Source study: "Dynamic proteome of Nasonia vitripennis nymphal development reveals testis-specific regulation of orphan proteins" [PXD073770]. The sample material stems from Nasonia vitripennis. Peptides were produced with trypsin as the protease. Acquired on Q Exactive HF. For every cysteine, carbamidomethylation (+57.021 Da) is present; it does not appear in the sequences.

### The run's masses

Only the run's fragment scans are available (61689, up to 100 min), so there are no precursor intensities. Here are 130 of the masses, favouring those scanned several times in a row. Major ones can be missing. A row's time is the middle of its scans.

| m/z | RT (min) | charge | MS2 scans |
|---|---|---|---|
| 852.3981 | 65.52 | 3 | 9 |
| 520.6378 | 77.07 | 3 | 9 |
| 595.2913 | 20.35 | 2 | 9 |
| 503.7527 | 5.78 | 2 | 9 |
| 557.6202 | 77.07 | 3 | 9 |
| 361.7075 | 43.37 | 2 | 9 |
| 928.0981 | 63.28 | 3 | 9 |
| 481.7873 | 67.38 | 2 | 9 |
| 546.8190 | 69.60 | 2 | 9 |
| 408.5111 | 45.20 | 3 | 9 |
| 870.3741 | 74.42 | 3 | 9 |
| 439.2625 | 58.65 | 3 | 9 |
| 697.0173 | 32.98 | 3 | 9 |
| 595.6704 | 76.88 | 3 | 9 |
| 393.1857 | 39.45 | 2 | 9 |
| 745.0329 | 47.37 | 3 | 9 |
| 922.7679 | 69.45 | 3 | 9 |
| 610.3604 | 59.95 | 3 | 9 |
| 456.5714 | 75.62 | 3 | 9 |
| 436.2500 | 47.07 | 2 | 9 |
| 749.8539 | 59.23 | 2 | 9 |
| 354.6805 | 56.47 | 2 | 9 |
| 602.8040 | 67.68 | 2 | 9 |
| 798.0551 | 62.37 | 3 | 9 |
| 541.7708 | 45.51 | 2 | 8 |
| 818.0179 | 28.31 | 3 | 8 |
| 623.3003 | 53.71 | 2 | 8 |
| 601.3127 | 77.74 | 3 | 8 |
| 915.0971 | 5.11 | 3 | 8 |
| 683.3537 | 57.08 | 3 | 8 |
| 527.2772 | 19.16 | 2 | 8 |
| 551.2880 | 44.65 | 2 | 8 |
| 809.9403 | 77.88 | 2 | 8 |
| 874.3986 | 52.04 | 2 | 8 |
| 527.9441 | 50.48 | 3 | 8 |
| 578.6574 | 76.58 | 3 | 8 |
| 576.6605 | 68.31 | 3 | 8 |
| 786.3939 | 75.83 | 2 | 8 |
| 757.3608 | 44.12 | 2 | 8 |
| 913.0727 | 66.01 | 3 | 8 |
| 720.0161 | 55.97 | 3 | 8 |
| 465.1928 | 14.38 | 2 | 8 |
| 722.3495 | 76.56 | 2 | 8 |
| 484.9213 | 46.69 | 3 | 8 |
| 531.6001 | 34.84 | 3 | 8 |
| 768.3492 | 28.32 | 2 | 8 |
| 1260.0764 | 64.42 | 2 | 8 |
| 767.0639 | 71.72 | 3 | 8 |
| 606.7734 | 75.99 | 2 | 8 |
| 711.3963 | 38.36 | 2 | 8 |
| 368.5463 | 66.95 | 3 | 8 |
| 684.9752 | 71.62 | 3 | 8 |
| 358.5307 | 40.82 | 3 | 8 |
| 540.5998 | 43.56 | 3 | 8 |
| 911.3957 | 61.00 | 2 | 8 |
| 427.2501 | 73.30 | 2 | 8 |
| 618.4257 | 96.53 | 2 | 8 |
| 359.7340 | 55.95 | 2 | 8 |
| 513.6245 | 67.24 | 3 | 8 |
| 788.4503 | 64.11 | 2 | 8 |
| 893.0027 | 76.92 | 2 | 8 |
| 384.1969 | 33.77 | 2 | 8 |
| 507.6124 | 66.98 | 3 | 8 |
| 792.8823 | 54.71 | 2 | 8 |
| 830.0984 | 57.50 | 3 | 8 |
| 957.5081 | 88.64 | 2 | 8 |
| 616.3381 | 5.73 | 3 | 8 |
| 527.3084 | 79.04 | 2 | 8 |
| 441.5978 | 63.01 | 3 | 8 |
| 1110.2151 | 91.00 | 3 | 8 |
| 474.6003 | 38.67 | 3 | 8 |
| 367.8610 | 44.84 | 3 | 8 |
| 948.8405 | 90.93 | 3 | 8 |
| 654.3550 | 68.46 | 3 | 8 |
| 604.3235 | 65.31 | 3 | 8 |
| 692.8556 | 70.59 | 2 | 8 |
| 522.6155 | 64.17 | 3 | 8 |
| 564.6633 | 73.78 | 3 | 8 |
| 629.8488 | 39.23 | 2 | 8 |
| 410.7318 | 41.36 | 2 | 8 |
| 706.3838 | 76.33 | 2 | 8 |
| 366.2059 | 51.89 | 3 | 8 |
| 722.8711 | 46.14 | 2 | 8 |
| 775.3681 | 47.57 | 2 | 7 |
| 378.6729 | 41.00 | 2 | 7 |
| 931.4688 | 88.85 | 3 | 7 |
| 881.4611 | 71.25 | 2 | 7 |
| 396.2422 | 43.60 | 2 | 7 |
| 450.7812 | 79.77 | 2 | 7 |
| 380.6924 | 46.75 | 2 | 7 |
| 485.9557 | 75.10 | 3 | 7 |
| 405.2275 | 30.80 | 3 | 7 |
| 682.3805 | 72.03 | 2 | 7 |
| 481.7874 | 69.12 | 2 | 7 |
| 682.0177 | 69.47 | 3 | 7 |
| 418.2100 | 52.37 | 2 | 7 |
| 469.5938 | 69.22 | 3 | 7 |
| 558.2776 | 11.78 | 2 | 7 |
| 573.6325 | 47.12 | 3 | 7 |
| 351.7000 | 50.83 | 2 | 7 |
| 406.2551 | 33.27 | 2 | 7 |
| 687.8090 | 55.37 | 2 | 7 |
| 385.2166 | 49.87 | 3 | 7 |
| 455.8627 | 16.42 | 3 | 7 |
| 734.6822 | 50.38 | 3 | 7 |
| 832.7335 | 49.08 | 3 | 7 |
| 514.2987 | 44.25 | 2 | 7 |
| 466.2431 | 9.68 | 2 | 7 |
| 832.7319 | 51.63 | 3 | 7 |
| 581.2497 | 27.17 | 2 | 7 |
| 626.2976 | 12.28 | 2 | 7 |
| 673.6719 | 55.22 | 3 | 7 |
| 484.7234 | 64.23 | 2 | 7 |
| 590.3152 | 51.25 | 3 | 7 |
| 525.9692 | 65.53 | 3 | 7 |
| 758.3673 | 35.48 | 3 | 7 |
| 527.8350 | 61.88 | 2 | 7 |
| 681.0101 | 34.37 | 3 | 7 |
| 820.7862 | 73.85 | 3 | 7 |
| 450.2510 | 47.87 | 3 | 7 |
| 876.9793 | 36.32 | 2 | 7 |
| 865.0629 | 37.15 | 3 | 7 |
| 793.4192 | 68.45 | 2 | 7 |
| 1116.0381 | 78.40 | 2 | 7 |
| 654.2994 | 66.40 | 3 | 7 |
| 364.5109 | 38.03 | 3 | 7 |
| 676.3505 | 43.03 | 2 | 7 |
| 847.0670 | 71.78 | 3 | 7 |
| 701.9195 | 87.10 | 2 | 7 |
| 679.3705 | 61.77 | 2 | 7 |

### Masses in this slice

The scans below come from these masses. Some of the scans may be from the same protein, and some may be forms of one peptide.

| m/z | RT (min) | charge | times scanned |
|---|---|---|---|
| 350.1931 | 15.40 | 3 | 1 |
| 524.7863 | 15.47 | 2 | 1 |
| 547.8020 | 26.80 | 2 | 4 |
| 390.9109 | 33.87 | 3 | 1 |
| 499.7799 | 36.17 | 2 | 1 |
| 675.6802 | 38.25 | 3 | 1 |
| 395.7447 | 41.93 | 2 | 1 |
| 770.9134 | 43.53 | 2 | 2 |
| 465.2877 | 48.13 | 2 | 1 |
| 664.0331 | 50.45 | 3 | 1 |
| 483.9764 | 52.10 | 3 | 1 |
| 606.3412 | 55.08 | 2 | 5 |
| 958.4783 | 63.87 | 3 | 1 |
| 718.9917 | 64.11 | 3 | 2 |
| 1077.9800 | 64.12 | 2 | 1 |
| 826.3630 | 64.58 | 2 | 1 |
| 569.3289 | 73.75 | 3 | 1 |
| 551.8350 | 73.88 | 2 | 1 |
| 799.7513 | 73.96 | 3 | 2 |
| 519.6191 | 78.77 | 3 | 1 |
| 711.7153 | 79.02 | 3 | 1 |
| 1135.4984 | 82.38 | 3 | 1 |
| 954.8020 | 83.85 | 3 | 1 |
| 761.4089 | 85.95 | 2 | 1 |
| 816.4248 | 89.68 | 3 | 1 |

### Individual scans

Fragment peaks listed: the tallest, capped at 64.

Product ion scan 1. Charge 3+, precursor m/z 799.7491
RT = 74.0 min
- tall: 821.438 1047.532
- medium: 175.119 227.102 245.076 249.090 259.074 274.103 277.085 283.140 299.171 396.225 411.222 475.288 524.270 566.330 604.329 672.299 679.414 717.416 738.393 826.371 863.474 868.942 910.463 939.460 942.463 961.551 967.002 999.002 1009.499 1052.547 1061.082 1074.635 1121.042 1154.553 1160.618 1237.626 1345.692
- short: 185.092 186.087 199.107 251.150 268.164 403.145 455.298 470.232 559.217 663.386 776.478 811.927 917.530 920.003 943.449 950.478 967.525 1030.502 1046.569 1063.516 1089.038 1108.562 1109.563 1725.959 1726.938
Labelled peaks: 175.119 [y1], 821.438 [y7], 411.222 [y7^2+], 950.478 [y8], 1047.532 [y9], 524.270 [y9^2+], 1160.618 [y10], 1345.692 [y12], 863.474 [y16^2+], 1061.082 [y20^2+], 277.085 [b2], 559.217 [b5], 672.299 [b6], 826.371 [b8], 939.460 [b9], 1052.547 [b10], 1109.563 [b11], 1237.626 [b12], 1030.502 [y9-NH3], 259.074 [b2-H2O], 249.090 [a2], 186.087 [int. GQ], 199.107 [int. EP-CO], 227.102 [int. EP], 251.150 [int. HL], 268.164 [int. LPG], 283.140 [int. PGQ], 299.171 [int. GQL], 396.225 [int. PGQL], 566.330 [int. PGLLGQ]
Proposed sequence: M[Oxidation]EPGQLPGLLGQIPEPNANHLR
Assignment confidence: 99%
Probably co-isolated: SADELM[Oxidation]NFSRGEESLLESQIK, 3+, precursor 800.38. Ions: 274.103 [b3], 403.145 [b4], 475.288 [y4], 604.329 [y5], 717.416 [y6], 917.530 [y8], 1046.569 [y9]

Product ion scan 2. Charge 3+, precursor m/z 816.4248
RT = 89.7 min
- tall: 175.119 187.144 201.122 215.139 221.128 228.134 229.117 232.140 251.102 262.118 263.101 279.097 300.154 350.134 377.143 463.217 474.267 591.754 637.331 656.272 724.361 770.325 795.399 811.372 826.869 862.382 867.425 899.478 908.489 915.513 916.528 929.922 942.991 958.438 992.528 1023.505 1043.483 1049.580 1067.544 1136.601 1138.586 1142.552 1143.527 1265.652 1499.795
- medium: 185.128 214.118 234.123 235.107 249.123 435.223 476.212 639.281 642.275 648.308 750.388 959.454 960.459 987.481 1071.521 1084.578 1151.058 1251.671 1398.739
Labelled peaks: 867.425 [y7], 1067.544 [y9], 1138.586 [y10], 1251.671 [y11], 1398.739 [y12], 1499.795 [y13], 750.388 [y13^2+], 899.478 [y16^2+], 942.991 [y17^2+], 992.528 [y18^2+], 1084.578 [y20^2+], 279.097 [b2], 350.134 [b3], 463.217 [b4], 251.102 [a2], 435.223 [a4], 300.154 [int. DAL]
Proposed sequence: YDALVSNALTFLATVADRSQYK with an M+1 precursor
Assignment confidence: 99%

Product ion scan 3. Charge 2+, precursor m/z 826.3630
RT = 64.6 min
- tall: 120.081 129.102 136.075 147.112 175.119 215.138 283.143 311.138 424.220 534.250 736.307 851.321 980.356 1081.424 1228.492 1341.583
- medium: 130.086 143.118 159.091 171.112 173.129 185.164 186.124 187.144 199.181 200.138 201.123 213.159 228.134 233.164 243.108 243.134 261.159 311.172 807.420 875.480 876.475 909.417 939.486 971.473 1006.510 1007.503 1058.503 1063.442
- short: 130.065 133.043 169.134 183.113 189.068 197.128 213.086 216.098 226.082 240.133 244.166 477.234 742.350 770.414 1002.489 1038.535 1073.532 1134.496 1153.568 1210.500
Labelled peaks: 147.112 [y1], 477.234 [y4], 534.250 [y5], 736.307 [y7], 1081.424 [y10], 1228.492 [y11], 1341.583 [y12], 311.138 [b2], 424.220 [b3], 129.102 [y1-H2O], 130.086 [y1-NH3], 283.143 [a2], 233.164 [int. FI-CO], 261.159 [int. FI], 120.081 [Imm-F], 136.075 [Imm-Y]
Proposed sequence: YFIFTEDSDGNSEK
Assignment confidence: 99%

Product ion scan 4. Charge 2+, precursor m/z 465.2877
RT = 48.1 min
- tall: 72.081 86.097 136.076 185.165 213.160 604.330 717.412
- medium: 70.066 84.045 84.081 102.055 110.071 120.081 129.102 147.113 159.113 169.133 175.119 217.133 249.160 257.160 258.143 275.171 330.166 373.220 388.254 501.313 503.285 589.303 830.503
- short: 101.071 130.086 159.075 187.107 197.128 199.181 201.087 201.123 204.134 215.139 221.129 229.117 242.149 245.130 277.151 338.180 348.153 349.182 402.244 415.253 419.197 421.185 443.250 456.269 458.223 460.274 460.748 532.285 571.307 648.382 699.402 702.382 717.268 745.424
Labelled peaks: 147.113 [y1], 275.171 [y2], 388.254 [y3], 503.285 [y4], 604.330 [y5], 717.412 [y6], 830.503 [y7], 213.160 [b2], 129.102 [y1-H2O], 130.086 [y1-NH3], 257.160 [y2-H2O], 258.143 [y2-NH3], 699.402 [y6-H2O], 185.165 [a2], 197.128 [int. LT-H2O], 201.123 [int. DL-CO], 215.139 [int. LT], 229.117 [int. DL], 242.149 [int. LQ], 330.166 [int. LTD], 443.250 [int. LLTD], 458.223 [int. TDLQ], 72.081 [Imm-V], 84.045 [Imm-Q-NH3], 84.081 [Imm-K-NH3], 86.097 [Imm-L/I], 101.071 [Imm-Q]
Proposed sequence: VLLTDLQK
Assignment confidence: 99%

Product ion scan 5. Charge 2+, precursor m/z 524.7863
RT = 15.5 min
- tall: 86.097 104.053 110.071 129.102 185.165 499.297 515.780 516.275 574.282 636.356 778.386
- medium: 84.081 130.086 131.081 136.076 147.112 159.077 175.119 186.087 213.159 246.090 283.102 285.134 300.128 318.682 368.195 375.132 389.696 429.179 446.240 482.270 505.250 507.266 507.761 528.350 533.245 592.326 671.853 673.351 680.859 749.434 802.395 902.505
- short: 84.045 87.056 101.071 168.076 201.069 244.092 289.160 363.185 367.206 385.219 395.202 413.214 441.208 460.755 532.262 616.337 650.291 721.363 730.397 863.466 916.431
Labelled peaks: 175.119 [y1], 289.160 [y2], 499.297 [y4], 636.356 [y5], 318.682 [y5^2+], 749.434 [y6], 460.755 [y8^2+], 186.087 [b2], 300.128 [b3], 413.214 [b4], 385.219 [y3-NH3], 482.270 [y4-NH3], 168.076 [b2-H2O], 283.102 [b3-NH3], 395.202 [b4-H2O], 532.262 [b5-H2O], 533.245 [b5-NH3], 101.071 [a1], 515.780 [prec-H2O^2+], 516.275 [prec-NH3^2+], 84.045 [Imm-Q-NH3], 86.097 [Imm-L/I], 87.056 [Imm-N], 110.071 [Imm-H]
Proposed sequence: QGNIHPLNR
Assignment confidence: 99%

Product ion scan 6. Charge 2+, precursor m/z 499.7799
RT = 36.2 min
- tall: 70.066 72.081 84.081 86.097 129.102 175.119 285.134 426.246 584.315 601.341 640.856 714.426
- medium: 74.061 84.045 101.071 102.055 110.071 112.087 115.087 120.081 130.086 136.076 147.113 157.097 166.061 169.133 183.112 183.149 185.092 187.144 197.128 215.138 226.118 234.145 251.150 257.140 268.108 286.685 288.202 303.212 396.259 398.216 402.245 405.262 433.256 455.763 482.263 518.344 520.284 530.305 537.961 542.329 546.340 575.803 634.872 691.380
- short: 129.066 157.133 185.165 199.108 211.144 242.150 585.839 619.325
Labelled peaks: 175.119 [y1], 402.245 [y4], 530.305 [y5], 601.341 [y6], 714.426 [y7], 426.246 [y8^2+], 285.134 [b2], 398.216 [b3], 584.315 [y6-NH3], 257.140 [a2], 251.150 [int. HL], 84.045 [Imm-Q-NH3], 86.097 [Imm-L/I], 101.071 [Imm-Q], 110.071 [Imm-H], 112.087 [Imm-R-NH3], 120.081 [Imm-F]
Proposed sequence: FHLAQGLGR
Assignment confidence: 99%

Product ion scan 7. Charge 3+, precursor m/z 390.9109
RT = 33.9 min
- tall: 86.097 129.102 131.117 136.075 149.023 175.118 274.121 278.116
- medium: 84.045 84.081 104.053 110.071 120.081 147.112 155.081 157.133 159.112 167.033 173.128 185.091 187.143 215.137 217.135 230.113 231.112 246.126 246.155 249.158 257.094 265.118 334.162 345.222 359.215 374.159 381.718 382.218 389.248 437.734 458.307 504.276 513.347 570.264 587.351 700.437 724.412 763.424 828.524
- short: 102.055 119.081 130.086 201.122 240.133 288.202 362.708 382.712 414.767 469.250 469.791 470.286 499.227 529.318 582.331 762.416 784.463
Labelled peaks: 175.118 [y1], 246.155 [y2], 345.222 [y3], 458.307 [y4], 587.351 [y5], 700.437 [y6], 828.524 [y7], 414.767 [y7^2+], 529.318 [y9^2+], 215.137 [b2], 469.791 [y8-H2O^2+], 470.286 [y8-NH3^2+], 187.143 [a2], 84.045 [Imm-E-H2O], 84.081 [Imm-K-NH3], 86.097 [Imm-L/I], 102.055 [Imm-E]
Proposed sequence: LTQKLEIVAR
Assignment confidence: 99%

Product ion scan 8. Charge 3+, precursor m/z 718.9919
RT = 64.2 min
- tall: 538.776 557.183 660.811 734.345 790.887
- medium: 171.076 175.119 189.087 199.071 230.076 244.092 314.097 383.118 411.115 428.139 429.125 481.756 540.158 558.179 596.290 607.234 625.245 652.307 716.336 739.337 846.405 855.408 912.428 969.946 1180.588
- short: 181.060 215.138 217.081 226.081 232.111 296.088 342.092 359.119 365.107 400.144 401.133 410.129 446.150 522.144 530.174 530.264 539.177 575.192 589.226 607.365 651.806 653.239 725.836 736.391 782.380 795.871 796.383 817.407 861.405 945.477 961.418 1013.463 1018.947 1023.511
Labelled peaks: 175.119 [y1], 607.365 [y4], 481.756 [y7^2+], 538.776 [y8^2+], 596.290 [y9^2+], 660.811 [y10^2+], 734.345 [y11^2+], 790.887 [y12^2+], 855.408 [y13^2+], 912.428 [y14^2+], 969.946 [y15^2+], 1013.463 [y16^2+], 217.081 [b2], 446.150 [b4], 575.192 [b5], 945.477 [y7-NH3], 530.264 [y8-NH3^2+], 651.806 [y10-H2O^2+], 725.836 [y11-NH3^2+], 782.380 [y12-NH3^2+], 846.405 [y13-H2O^2+], 199.071 [b2-H2O], 314.097 [b3-H2O], 428.139 [b4-H2O], 429.125 [b4-NH3], 557.183 [b5-H2O], 189.087 [a2], 226.081 [int. NE-H2O], 230.076 [int. DN], 244.092 [int. NE], 359.119 [int. DNE], 652.307 [y10-H2O^2+ isotope]
Proposed sequence: ESDNELFEDNPEEYIRR
Assignment confidence: 99%

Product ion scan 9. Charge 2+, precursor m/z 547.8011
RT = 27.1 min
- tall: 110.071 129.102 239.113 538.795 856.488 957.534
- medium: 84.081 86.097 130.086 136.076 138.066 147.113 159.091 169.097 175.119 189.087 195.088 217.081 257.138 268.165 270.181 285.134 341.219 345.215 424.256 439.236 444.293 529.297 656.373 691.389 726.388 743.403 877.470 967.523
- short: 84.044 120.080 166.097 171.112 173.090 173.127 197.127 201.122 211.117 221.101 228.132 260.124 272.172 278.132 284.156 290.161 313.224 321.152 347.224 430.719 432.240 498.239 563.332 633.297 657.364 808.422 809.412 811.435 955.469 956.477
Labelled peaks: 175.119 [y1], 444.293 [y4], 656.373 [y6], 743.403 [y7], 856.488 [y8], 957.534 [y9], 239.113 [b2], 221.101 [b2-H2O], 633.297 [b6-H2O], 211.117 [a2], 538.795 [prec-H2O^2+], 171.112 [int. VA], 173.127 [int. LS-CO], 201.122 [int. LS], 270.181 [int. VAV], 86.097 [Imm-L/I], 110.071 [Imm-H]
Proposed sequence: HTLSPDVAVR
Assignment confidence: 99%

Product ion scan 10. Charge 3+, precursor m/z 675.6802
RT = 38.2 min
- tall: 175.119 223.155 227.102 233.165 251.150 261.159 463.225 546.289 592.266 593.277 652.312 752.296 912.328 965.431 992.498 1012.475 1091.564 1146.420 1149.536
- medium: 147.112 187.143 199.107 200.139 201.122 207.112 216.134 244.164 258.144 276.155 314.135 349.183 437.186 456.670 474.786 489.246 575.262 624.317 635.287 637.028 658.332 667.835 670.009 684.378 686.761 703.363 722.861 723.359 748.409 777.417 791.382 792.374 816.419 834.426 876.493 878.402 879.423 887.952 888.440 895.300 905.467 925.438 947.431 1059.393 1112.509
Labelled peaks: 147.112 [y1], 276.155 [y2], 925.438 [y8], 463.225 [y8^2+], 1012.475 [y9], 1149.536 [y10], 575.262 [y10^2+], 722.861 [y13^2+], 887.952 [y17^2+], 251.150 [b2], 777.417 [b8], 876.493 [b9], 667.835 [b13^2+], 703.363 [b14^2+], 258.144 [y2-H2O], 879.423 [y17-NH3^2+], 223.155 [a2], 670.009 [prec-NH3^3+], 723.359 [y13^2+ isotope]
Proposed sequence: HLAATSPVVHSYAACAIEK
Assignment confidence: 99%

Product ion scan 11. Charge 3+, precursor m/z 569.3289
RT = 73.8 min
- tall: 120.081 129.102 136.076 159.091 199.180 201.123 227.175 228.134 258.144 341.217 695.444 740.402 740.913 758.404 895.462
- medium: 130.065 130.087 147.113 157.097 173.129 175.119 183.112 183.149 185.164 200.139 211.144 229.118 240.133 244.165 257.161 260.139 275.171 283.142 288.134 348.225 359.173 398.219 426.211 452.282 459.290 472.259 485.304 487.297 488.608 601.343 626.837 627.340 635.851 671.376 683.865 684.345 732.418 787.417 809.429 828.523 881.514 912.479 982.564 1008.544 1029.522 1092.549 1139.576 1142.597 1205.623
Labelled peaks: 147.113 [y1], 275.171 [y2], 459.290 [y4], 671.376 [y6], 758.404 [y7], 895.462 [y8], 1008.544 [y9], 1139.576 [y10], 626.837 [y11^2+], 683.865 [y12^2+], 740.402 [y13^2+], 227.175 [b2], 129.102 [y1-H2O], 130.087 [y1-NH3], 257.161 [y2-H2O], 258.144 [y2-NH3], 199.180 [a2], 341.217 [int. IIN], 359.173 [int. NLM], 472.259 [int. INLM], 627.340 [y11^2+ isotope]
Proposed sequence: LIINLMLHSPDAIQK
Assignment confidence: 99%
Probably co-isolated: DLPLKLNQWNNVVR, 3+, precursor 570.32. Ions: 175.119 [y1], 229.118 [b2], 487.297 [y4], 601.343 [y5], 787.417 [y6], 1029.522 [y8], 1142.597 [y9]

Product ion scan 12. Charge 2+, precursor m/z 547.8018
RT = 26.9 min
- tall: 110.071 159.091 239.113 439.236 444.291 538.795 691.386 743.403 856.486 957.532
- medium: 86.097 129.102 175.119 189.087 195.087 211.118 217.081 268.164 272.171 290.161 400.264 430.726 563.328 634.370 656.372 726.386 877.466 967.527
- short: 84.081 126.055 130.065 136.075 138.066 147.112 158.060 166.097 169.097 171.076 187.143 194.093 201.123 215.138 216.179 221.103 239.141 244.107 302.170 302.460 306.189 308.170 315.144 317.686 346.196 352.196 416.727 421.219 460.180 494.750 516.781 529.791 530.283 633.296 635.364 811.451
The same precursor as scan 9 and at about the same time. Shared peaks include that scan's b2, y1, y4, y6, y7, y8 and y9.
Labelled peaks: 175.119 [y1], 444.291 [y4], 656.372 [y6], 743.403 [y7], 856.486 [y8], 957.532 [y9], 239.113 [b2], 352.196 [b3], 221.103 [b2-H2O], 421.219 [b4-H2O], 633.296 [b6-H2O], 211.118 [a2], 538.795 [prec-H2O^2+], 187.143 [int. TL-CO], 201.123 [int. LS], 215.138 [int. TL], 302.170 [int. TLS], 86.097 [Imm-L/I], 110.071 [Imm-H]
Proposed sequence: HTLSPDVAVR
Assignment confidence: 99%

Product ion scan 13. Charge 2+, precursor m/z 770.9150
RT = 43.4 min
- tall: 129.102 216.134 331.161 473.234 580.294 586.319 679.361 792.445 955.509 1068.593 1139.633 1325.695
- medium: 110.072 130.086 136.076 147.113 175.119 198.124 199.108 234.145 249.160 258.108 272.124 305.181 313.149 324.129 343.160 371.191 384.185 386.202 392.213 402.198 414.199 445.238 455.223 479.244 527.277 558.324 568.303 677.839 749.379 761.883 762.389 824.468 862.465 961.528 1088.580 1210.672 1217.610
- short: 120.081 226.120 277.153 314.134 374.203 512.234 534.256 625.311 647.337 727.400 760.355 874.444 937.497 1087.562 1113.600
Labelled peaks: 147.113 [y1], 234.145 [y2], 305.181 [y3], 392.213 [y4], 479.244 [y5], 580.294 [y6], 679.361 [y7], 792.445 [y8], 955.509 [y9], 1068.593 [y10], 1139.633 [y11], 1210.672 [y12], 1325.695 [y13], 727.400 [y14^2+], 216.134 [b2], 331.161 [b3], 402.198 [b4], 473.234 [b5], 586.319 [b6], 749.379 [b7], 862.465 [b8], 961.528 [b9], 129.102 [y1-H2O], 130.086 [y1-NH3], 374.203 [y4-H2O], 937.497 [y9-H2O], 198.124 [b2-H2O], 199.108 [b2-NH3], 313.149 [b3-H2O], 314.134 [b3-NH3], 384.185 [b4-H2O], 455.223 [b5-H2O], 568.303 [b6-H2O], 445.238 [a5], 558.324 [a6], 249.160 [int. IY-CO], 258.108 [int. DAA], 277.153 [int. IY], 371.191 [int. DAAI], 386.202 [int. KDAA], 136.076 [Imm-Y]
Proposed sequence: SKDAAIYLVTSSASK
Assignment confidence: 99%

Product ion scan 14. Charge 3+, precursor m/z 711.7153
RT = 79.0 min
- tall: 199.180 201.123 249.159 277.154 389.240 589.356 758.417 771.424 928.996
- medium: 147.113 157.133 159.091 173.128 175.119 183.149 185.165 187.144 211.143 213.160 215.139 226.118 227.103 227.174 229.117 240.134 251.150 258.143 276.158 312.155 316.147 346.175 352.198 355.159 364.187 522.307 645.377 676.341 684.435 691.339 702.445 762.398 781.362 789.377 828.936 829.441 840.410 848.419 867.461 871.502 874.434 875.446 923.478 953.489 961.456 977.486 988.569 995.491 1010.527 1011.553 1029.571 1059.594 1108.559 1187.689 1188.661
Labelled peaks: 147.113 [y1], 276.158 [y2], 389.240 [y3], 589.356 [y5], 702.445 [y6], 1059.594 [y9], 1187.689 [y10], 771.424 [y13^2+], 828.936 [y14^2+], 928.996 [y16^2+], 1010.527 [y17^2+], 277.154 [b2], 364.187 [b3], 258.143 [y2-H2O], 684.435 [y6-H2O], 346.175 [b3-H2O], 249.159 [a2], 173.128 [int. SL-CO], 185.165 [int. VL-CO], 187.144 [int. IT-CO], 199.180 [int. LI-CO], 201.123 [int. SL], 213.160 [int. VL], 215.139 [int. IT], 227.103 [int. PE], 227.174 [int. LI], 229.117 [int. LD], 355.159 [int. PEQ], 829.441 [y14^2+ isotope]
Proposed sequence: LYSLDPEQKDELITVLEK
Assignment confidence: 99%

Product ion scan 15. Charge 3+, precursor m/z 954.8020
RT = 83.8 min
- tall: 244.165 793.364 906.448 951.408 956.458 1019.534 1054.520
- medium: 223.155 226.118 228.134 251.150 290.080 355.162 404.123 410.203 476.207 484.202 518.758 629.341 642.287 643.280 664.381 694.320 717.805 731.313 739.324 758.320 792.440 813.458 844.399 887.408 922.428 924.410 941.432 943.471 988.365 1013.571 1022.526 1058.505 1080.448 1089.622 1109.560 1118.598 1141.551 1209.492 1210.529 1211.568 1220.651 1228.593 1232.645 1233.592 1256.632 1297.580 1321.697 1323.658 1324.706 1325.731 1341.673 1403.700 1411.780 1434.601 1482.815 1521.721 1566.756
Labelled peaks: 226.118 [y3^2+], 793.364 [y6], 906.448 [y7], 1019.534 [y8], 1118.598 [y9], 1232.645 [y10], 1521.721 [y12], 251.150 [b2], 642.287 [b5], 941.432 [b8], 1054.520 [b9], 1141.551 [b10], 1228.593 [b11], 1341.673 [b12], 922.428 [b16^2+], 518.758 [b9-H2O^2+], 1323.658 [b12-H2O], 223.155 [a2], 290.080 [int. CE], 404.123 [int. CEN]
Proposed sequence: HIFEDPTTLSSICENVIIPNMEFR
Assignment confidence: 99%

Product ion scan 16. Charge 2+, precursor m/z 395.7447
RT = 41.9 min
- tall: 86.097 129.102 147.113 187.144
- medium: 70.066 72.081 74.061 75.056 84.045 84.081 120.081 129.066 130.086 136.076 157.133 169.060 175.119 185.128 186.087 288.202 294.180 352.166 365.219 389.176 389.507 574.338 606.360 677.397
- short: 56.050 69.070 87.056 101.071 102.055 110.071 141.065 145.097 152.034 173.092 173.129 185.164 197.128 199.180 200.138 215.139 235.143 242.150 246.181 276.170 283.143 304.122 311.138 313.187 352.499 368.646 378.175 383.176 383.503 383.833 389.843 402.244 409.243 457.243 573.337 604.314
Labelled peaks: 147.113 [y1], 294.180 [y2], 365.219 [y3], 606.360 [y6], 677.397 [y7], 185.128 [b2], 242.150 [b3], 313.187 [b4], 129.102 [y1-H2O], 130.086 [y1-NH3], 276.170 [y2-H2O], 157.133 [a2], 101.071 [int. AG-CO], 129.066 [int. AG], 84.081 [Imm-K-NH3], 86.097 [Imm-L/I], 120.081 [Imm-F]
Proposed sequence: IAGAIAFK
Assignment confidence: 99%

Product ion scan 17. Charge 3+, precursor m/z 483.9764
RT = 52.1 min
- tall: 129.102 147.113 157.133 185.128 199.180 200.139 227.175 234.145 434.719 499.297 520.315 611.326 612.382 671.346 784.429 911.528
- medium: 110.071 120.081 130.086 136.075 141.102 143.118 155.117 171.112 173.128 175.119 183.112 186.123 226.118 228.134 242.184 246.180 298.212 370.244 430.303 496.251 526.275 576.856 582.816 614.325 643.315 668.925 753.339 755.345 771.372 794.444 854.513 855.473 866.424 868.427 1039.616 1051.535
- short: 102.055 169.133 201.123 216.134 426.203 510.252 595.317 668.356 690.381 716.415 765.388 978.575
Labelled peaks: 147.113 [y1], 246.180 [y2], 430.303 [y4], 854.513 [y8], 911.528 [y9], 1039.616 [y10], 520.315 [y10^2+], 576.856 [y11^2+], 612.382 [y12^2+], 668.925 [y13^2+], 227.175 [b2], 298.212 [b3], 129.102 [y1-H2O], 130.086 [y1-NH3], 199.180 [a2], 370.244 [int. ALKG], 496.251 [int. PNNVA]
Proposed sequence: ILALKGPNNVALVK
Assignment confidence: 99%

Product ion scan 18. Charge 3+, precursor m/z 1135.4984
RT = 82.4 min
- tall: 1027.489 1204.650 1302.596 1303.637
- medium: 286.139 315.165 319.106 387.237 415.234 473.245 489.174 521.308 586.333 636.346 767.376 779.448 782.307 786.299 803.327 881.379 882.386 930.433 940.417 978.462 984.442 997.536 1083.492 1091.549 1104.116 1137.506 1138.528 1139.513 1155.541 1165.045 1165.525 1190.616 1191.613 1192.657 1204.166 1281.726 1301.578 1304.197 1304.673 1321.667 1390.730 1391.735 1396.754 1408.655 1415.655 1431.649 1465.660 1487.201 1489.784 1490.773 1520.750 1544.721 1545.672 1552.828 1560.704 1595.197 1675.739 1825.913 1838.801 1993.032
Labelled peaks: 521.308 [y4], 636.346 [y5], 767.376 [y6], 930.433 [y7], 1027.489 [y8], 1155.541 [y9], 1302.596 [y10], 1431.649 [y11], 1560.704 [y12], 1675.739 [y13], 1838.801 [y14], 1083.492 [y17^2+], 1165.045 [y18^2+], 1301.578 [y20^2+], 1465.660 [y23^2+], 1545.672 [y24^2+], 1595.197 [y25^2+], 315.165 [b3], 803.327 [b7], 1138.528 [y9-NH3], 786.299 [b7-NH3], 489.174 [int. VCDN]
Proposed sequence: SQVCDNVCLYAQKYDEEFQPYMDQFVK
Assignment confidence: 99%

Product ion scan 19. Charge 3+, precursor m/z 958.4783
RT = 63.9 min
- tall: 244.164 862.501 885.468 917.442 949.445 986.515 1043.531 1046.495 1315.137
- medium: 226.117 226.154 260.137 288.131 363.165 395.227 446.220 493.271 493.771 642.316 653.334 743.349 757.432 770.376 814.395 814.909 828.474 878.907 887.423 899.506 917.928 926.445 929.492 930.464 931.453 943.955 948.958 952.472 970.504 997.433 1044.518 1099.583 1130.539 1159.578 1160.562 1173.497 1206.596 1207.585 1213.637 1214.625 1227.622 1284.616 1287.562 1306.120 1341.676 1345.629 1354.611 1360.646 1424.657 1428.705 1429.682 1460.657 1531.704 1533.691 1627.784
Labelled peaks: nothing assigned
Proposed sequence: no peptide assigned
Part of the spectrum fits: TWAQSNSYDPEKLFTK, 2+, precursor 957.96. Ions: 395.227 [y3], 862.501 [y7], 1227.622 [y10], 1341.676 [y11], 1428.705 [y12]

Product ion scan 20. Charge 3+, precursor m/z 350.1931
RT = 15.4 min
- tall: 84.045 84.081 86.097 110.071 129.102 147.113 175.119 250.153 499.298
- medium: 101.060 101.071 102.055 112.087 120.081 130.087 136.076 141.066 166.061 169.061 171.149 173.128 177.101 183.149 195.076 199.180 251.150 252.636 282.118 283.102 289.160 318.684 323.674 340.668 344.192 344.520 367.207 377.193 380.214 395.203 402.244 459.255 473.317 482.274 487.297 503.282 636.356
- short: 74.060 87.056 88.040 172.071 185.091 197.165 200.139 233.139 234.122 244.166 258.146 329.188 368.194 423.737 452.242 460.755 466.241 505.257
Same neutral mass as scan 5, in a different charge state and at about the same time. Shared peaks include scan 5's y1, y2, y4, y5, y5^2+ and y8^2+.
Labelled peaks: 175.119 [y1], 289.160 [y2], 402.244 [y3], 499.298 [y4], 250.153 [y4^2+], 636.356 [y5], 318.684 [y5^2+], 460.755 [y8^2+], 482.274 [y4-NH3], 423.737 [y7-NH3^2+], 452.242 [y8-NH3^2+], 169.061 [b2-NH3], 282.118 [b3-H2O], 283.102 [b3-NH3], 395.203 [b4-H2O], 101.071 [a1], 344.192 [prec-H2O^3+], 344.520 [prec-NH3^3+], 172.071 [int. GN], 251.150 [int. IH], 84.045 [Imm-Q-NH3], 86.097 [Imm-L/I], 87.056 [Imm-N], 110.071 [Imm-H], 112.087 [Imm-R-NH3]
Proposed sequence: QGNIHPLNR
Assignment confidence: 99%

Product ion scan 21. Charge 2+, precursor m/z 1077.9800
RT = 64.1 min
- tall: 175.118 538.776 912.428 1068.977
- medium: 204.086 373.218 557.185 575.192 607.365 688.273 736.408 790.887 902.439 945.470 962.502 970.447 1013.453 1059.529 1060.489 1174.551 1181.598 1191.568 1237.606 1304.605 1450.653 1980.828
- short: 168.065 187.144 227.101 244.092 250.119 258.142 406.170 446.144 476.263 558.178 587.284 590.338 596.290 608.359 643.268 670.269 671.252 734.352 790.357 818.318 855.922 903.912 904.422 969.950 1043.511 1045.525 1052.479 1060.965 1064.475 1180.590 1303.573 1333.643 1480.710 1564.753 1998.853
The same neutral mass as scan 8, at another charge and at about the same time. Shared peaks include scan 8's y4, y8^2+, y9^2+, y11^2+, y12^2+, y14^2+, y15^2+ and y16^2+.
Labelled peaks: 175.118 [y1], 607.365 [y4], 736.408 [y5], 962.502 [y7], 538.776 [y8^2+], 1191.568 [y9], 596.290 [y9^2+], 734.352 [y11^2+], 790.887 [y12^2+], 912.428 [y14^2+], 969.950 [y15^2+], 1013.453 [y16^2+], 575.192 [b5], 688.273 [b6], 1980.828 [b16], 590.338 [y4-NH3], 945.470 [y7-NH3], 1059.529 [y8-NH3], 1174.551 [y9-NH3], 587.284 [y9-H2O^2+], 1450.653 [y11-NH3], 903.912 [y14-NH3^2+], 557.185 [b5-H2O], 670.269 [b6-H2O], 671.252 [b6-NH3], 818.318 [b7-NH3], 1068.977 [prec-H2O^2+], 227.101 [int. PE], 244.092 [int. NE]
Proposed sequence: ESDNELFEDNPEEYIRR
Assignment confidence: 99%

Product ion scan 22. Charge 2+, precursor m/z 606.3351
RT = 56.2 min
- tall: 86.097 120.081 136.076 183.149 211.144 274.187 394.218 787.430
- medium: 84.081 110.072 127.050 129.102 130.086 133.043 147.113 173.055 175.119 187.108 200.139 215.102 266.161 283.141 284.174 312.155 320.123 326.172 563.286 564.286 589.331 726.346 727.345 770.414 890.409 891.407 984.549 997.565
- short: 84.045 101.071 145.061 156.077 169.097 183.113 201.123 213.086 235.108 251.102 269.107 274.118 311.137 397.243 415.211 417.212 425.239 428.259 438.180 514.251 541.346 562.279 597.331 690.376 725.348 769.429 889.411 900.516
Labelled peaks: 175.119 [y1], 274.187 [y2], 589.331 [y5], 690.376 [y6], 787.430 [y7], 394.218 [y7^2+], 900.516 [y8], 997.565 [y9], 215.102 [b2], 312.155 [b3], 425.239 [b4], 187.108 [a2], 397.243 [a4], 597.331 [prec-H2O^2+], 326.172 [int. DPL], 514.251 [int. PTVTD], 86.097 [Imm-L/I]
Proposed sequence: VDPLPTVTDVR
Assignment confidence: 99%
Probably co-isolated: QVTINDLPVGR, 2+, precursor 606.34. Ions: 428.259 [y4], 541.346 [y5], 770.414 [y7], 984.549 [y9]

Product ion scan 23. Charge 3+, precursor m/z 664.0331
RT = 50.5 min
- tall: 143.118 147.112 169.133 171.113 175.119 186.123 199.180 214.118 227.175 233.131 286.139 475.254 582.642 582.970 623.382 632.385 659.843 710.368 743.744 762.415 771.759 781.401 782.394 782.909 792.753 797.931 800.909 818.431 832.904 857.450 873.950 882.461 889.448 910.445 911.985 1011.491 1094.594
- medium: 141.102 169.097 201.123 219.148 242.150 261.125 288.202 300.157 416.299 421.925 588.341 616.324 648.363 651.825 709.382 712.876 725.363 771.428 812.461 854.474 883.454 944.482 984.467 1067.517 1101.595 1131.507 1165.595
Labelled peaks: 147.112 [y1], 475.254 [y4], 588.341 [y5], 1094.594 [y10], 616.324 [y11^2+], 659.843 [y12^2+], 709.382 [y13^2+], 782.909 [y14^2+], 818.431 [y15^2+], 882.461 [y16^2+], 227.175 [b2], 812.461 [y7-NH3], 873.950 [y16-NH3^2+], 199.180 [a2]
Proposed sequence: LLQAFVSHGAHQIIAQEK
Assignment confidence: 99%

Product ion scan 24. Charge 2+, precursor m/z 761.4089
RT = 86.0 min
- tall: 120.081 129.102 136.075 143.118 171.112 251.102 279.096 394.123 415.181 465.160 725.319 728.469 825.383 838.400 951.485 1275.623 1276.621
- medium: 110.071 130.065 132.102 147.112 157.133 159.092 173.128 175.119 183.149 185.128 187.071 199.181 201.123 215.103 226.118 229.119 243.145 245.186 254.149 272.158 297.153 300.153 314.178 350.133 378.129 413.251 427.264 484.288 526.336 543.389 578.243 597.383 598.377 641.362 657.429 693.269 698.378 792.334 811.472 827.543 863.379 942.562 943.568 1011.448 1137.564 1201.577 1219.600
Labelled peaks: 175.119 [y1], 725.319 [y6], 838.400 [y7], 951.485 [y8], 1137.564 [y9], 272.158 [b3], 254.149 [b3-H2O], 136.075 [Imm-Y], 159.092 [Imm-W]
Proposed sequence: ASILWLLGEYSNR
Assignment confidence: 98%

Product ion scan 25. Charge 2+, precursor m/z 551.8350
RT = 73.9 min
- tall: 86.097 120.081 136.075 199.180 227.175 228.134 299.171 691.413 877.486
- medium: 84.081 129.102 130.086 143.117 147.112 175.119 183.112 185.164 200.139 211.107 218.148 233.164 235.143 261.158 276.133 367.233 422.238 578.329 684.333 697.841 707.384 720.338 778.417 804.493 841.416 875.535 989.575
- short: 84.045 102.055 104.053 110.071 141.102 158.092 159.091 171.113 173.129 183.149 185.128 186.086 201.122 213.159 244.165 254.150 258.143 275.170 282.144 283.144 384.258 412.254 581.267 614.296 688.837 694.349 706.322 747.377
Labelled peaks: 147.112 [y1], 275.170 [y2], 422.238 [y3], 578.329 [y5], 691.413 [y6], 804.493 [y7], 875.535 [y8], 989.575 [y9], 228.134 [b2], 299.171 [b3], 412.254 [b4], 129.102 [y1-H2O], 130.086 [y1-NH3], 258.143 [y2-NH3], 211.107 [b2-NH3], 282.144 [b3-NH3], 200.139 [a2], 384.258 [a4], 143.117 [int. LG-CO], 158.092 [int. NA-CO], 171.113 [int. LG], 185.128 [int. AL], 186.086 [int. NA], 199.180 [int. LL-CO], 227.175 [int. LL], 276.133 [int. FQ], 84.045 [Imm-Q-NH3], 84.081 [Imm-K-NH3], 86.097 [Imm-L/I], 120.081 [Imm-F]
Proposed sequence: INALLGVFQK
Assignment confidence: 99%

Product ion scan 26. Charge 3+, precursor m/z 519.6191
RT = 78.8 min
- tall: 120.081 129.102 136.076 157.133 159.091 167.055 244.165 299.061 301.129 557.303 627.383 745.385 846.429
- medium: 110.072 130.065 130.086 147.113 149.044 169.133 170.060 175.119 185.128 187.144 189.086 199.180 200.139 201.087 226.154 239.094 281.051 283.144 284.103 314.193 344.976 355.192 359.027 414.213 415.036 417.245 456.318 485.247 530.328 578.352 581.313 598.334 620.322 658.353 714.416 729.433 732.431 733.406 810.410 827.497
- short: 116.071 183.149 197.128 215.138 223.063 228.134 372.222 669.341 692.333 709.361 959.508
Labelled peaks: 147.113 [y1], 244.165 [y2], 372.222 [y3], 557.303 [y5], 658.353 [y6], 745.385 [y7], 846.429 [y8], 959.508 [y9], 185.128 [b2], 485.247 [b4], 598.334 [b5], 129.102 [y1-H2O], 130.086 [y1-NH3], 226.154 [y2-H2O], 355.192 [y3-NH3], 581.313 [b5-NH3], 157.133 [a2], 414.213 [int. IWN], 159.091 [Imm-W]
Proposed sequence: AIWNLLTSTGQQPK
Assignment confidence: 99%

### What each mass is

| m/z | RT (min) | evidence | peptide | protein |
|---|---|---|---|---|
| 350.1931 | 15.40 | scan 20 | QGNIHPLNR | Exportin-2 (A0A7M7G7W3) |
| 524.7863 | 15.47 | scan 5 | QGNIHPLNR | Exportin-2 (A0A7M7G7W3) |
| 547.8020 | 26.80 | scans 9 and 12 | HTLSPDVAVR | Exportin-2 (A0A7M7G7W3) |
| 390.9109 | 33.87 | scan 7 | LTQKLEIVAR | Exportin-2 (A0A7M7G7W3) |
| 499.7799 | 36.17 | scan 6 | FHLAQGLGR | Exportin-2 (A0A7M7G7W3) |
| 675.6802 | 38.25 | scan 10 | HLAATSPVVHSYAACAIEK | Exportin-2 (A0A7M7G7W3) |
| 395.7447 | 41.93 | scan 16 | IAGAIAFK | Exportin-2 (A0A7M7G7W3) |
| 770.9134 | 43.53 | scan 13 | SKDAAIYLVTSSASK | Exportin-2 (A0A7M7G7W3) |
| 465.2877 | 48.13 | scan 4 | VLLTDLQK | Exportin-2 (A0A7M7G7W3) |
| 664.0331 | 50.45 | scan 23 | LLQAFVSHGAHQIIAQEK | Exportin-2 (A0A7M7G7W3) |
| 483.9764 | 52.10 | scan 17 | ILALKGPNNVALVK | Exportin-2 (A0A7M7G7W3) |
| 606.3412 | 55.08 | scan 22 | VDPLPTVTDVR | Exportin-2 (A0A7M7G7W3) |
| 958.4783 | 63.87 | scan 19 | not assigned | - |
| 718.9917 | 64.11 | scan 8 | ESDNELFEDNPEEYIRR | Exportin-2 (A0A7M7G7W3) |
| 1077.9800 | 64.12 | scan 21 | ESDNELFEDNPEEYIRR | Exportin-2 (A0A7M7G7W3) |
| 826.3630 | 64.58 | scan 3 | YFIFTEDSDGNSEK | AP-3 complex subunit beta (A0A7M7LMC2) |
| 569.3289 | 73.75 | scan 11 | LIINLMLHSPDAIQK | Exportin-2 (A0A7M7G7W3) |
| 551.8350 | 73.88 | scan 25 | INALLGVFQK | Exportin-2 (A0A7M7G7W3) |
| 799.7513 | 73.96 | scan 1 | M[Oxidation]EPGQLPGLLGQIPEPNANHLR | Exportin-2 (A0A7M7G7W3) |
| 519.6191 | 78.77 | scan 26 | AIWNLLTSTGQQPK | Exportin-2 (A0A7M7G7W3) |
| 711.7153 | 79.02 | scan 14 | LYSLDPEQKDELITVLEK | AP-3 complex subunit beta (A0A7M7LMC2) |
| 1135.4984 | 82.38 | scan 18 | SQVCDNVCLYAQKYDEEFQPYMDQFVK | Exportin-2 (A0A7M7G7W3) |
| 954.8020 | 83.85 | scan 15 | HIFEDPTTLSSICENVIIPNMEFR | Exportin-2 (A0A7M7G7W3) |
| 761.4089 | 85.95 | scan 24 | ASILWLLGEYSNR | AP-3 complex subunit beta (A0A7M7LMC2) |
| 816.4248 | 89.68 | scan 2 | YDALVSNALTFLATVADRSQYK with an M+1 precursor | Exportin-2 (A0A7M7G7W3) |

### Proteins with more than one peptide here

- Scans 1, 2, 4, 5, 6, 7, 8, 9, 10, 11, 12, 13, 15, 16, 17, 18, 20, 21, 22, 23, 25 and 26: 19 peptides of Exportin-2 (100123062, A0A7M7G7W3). These scans cover residues 17-26, 61-68, 96-110, 270-373, 427-441, 511-543, 599-608, 700-736, 825-832 and 915-956 of its 967 residues.
- Scans 3, 14 and 24: 3 peptides of AP-3 complex subunit beta (A0A7M7LMC2). These scans cover residues 180-197, 498-510 and 580-593 of its 1090 residues.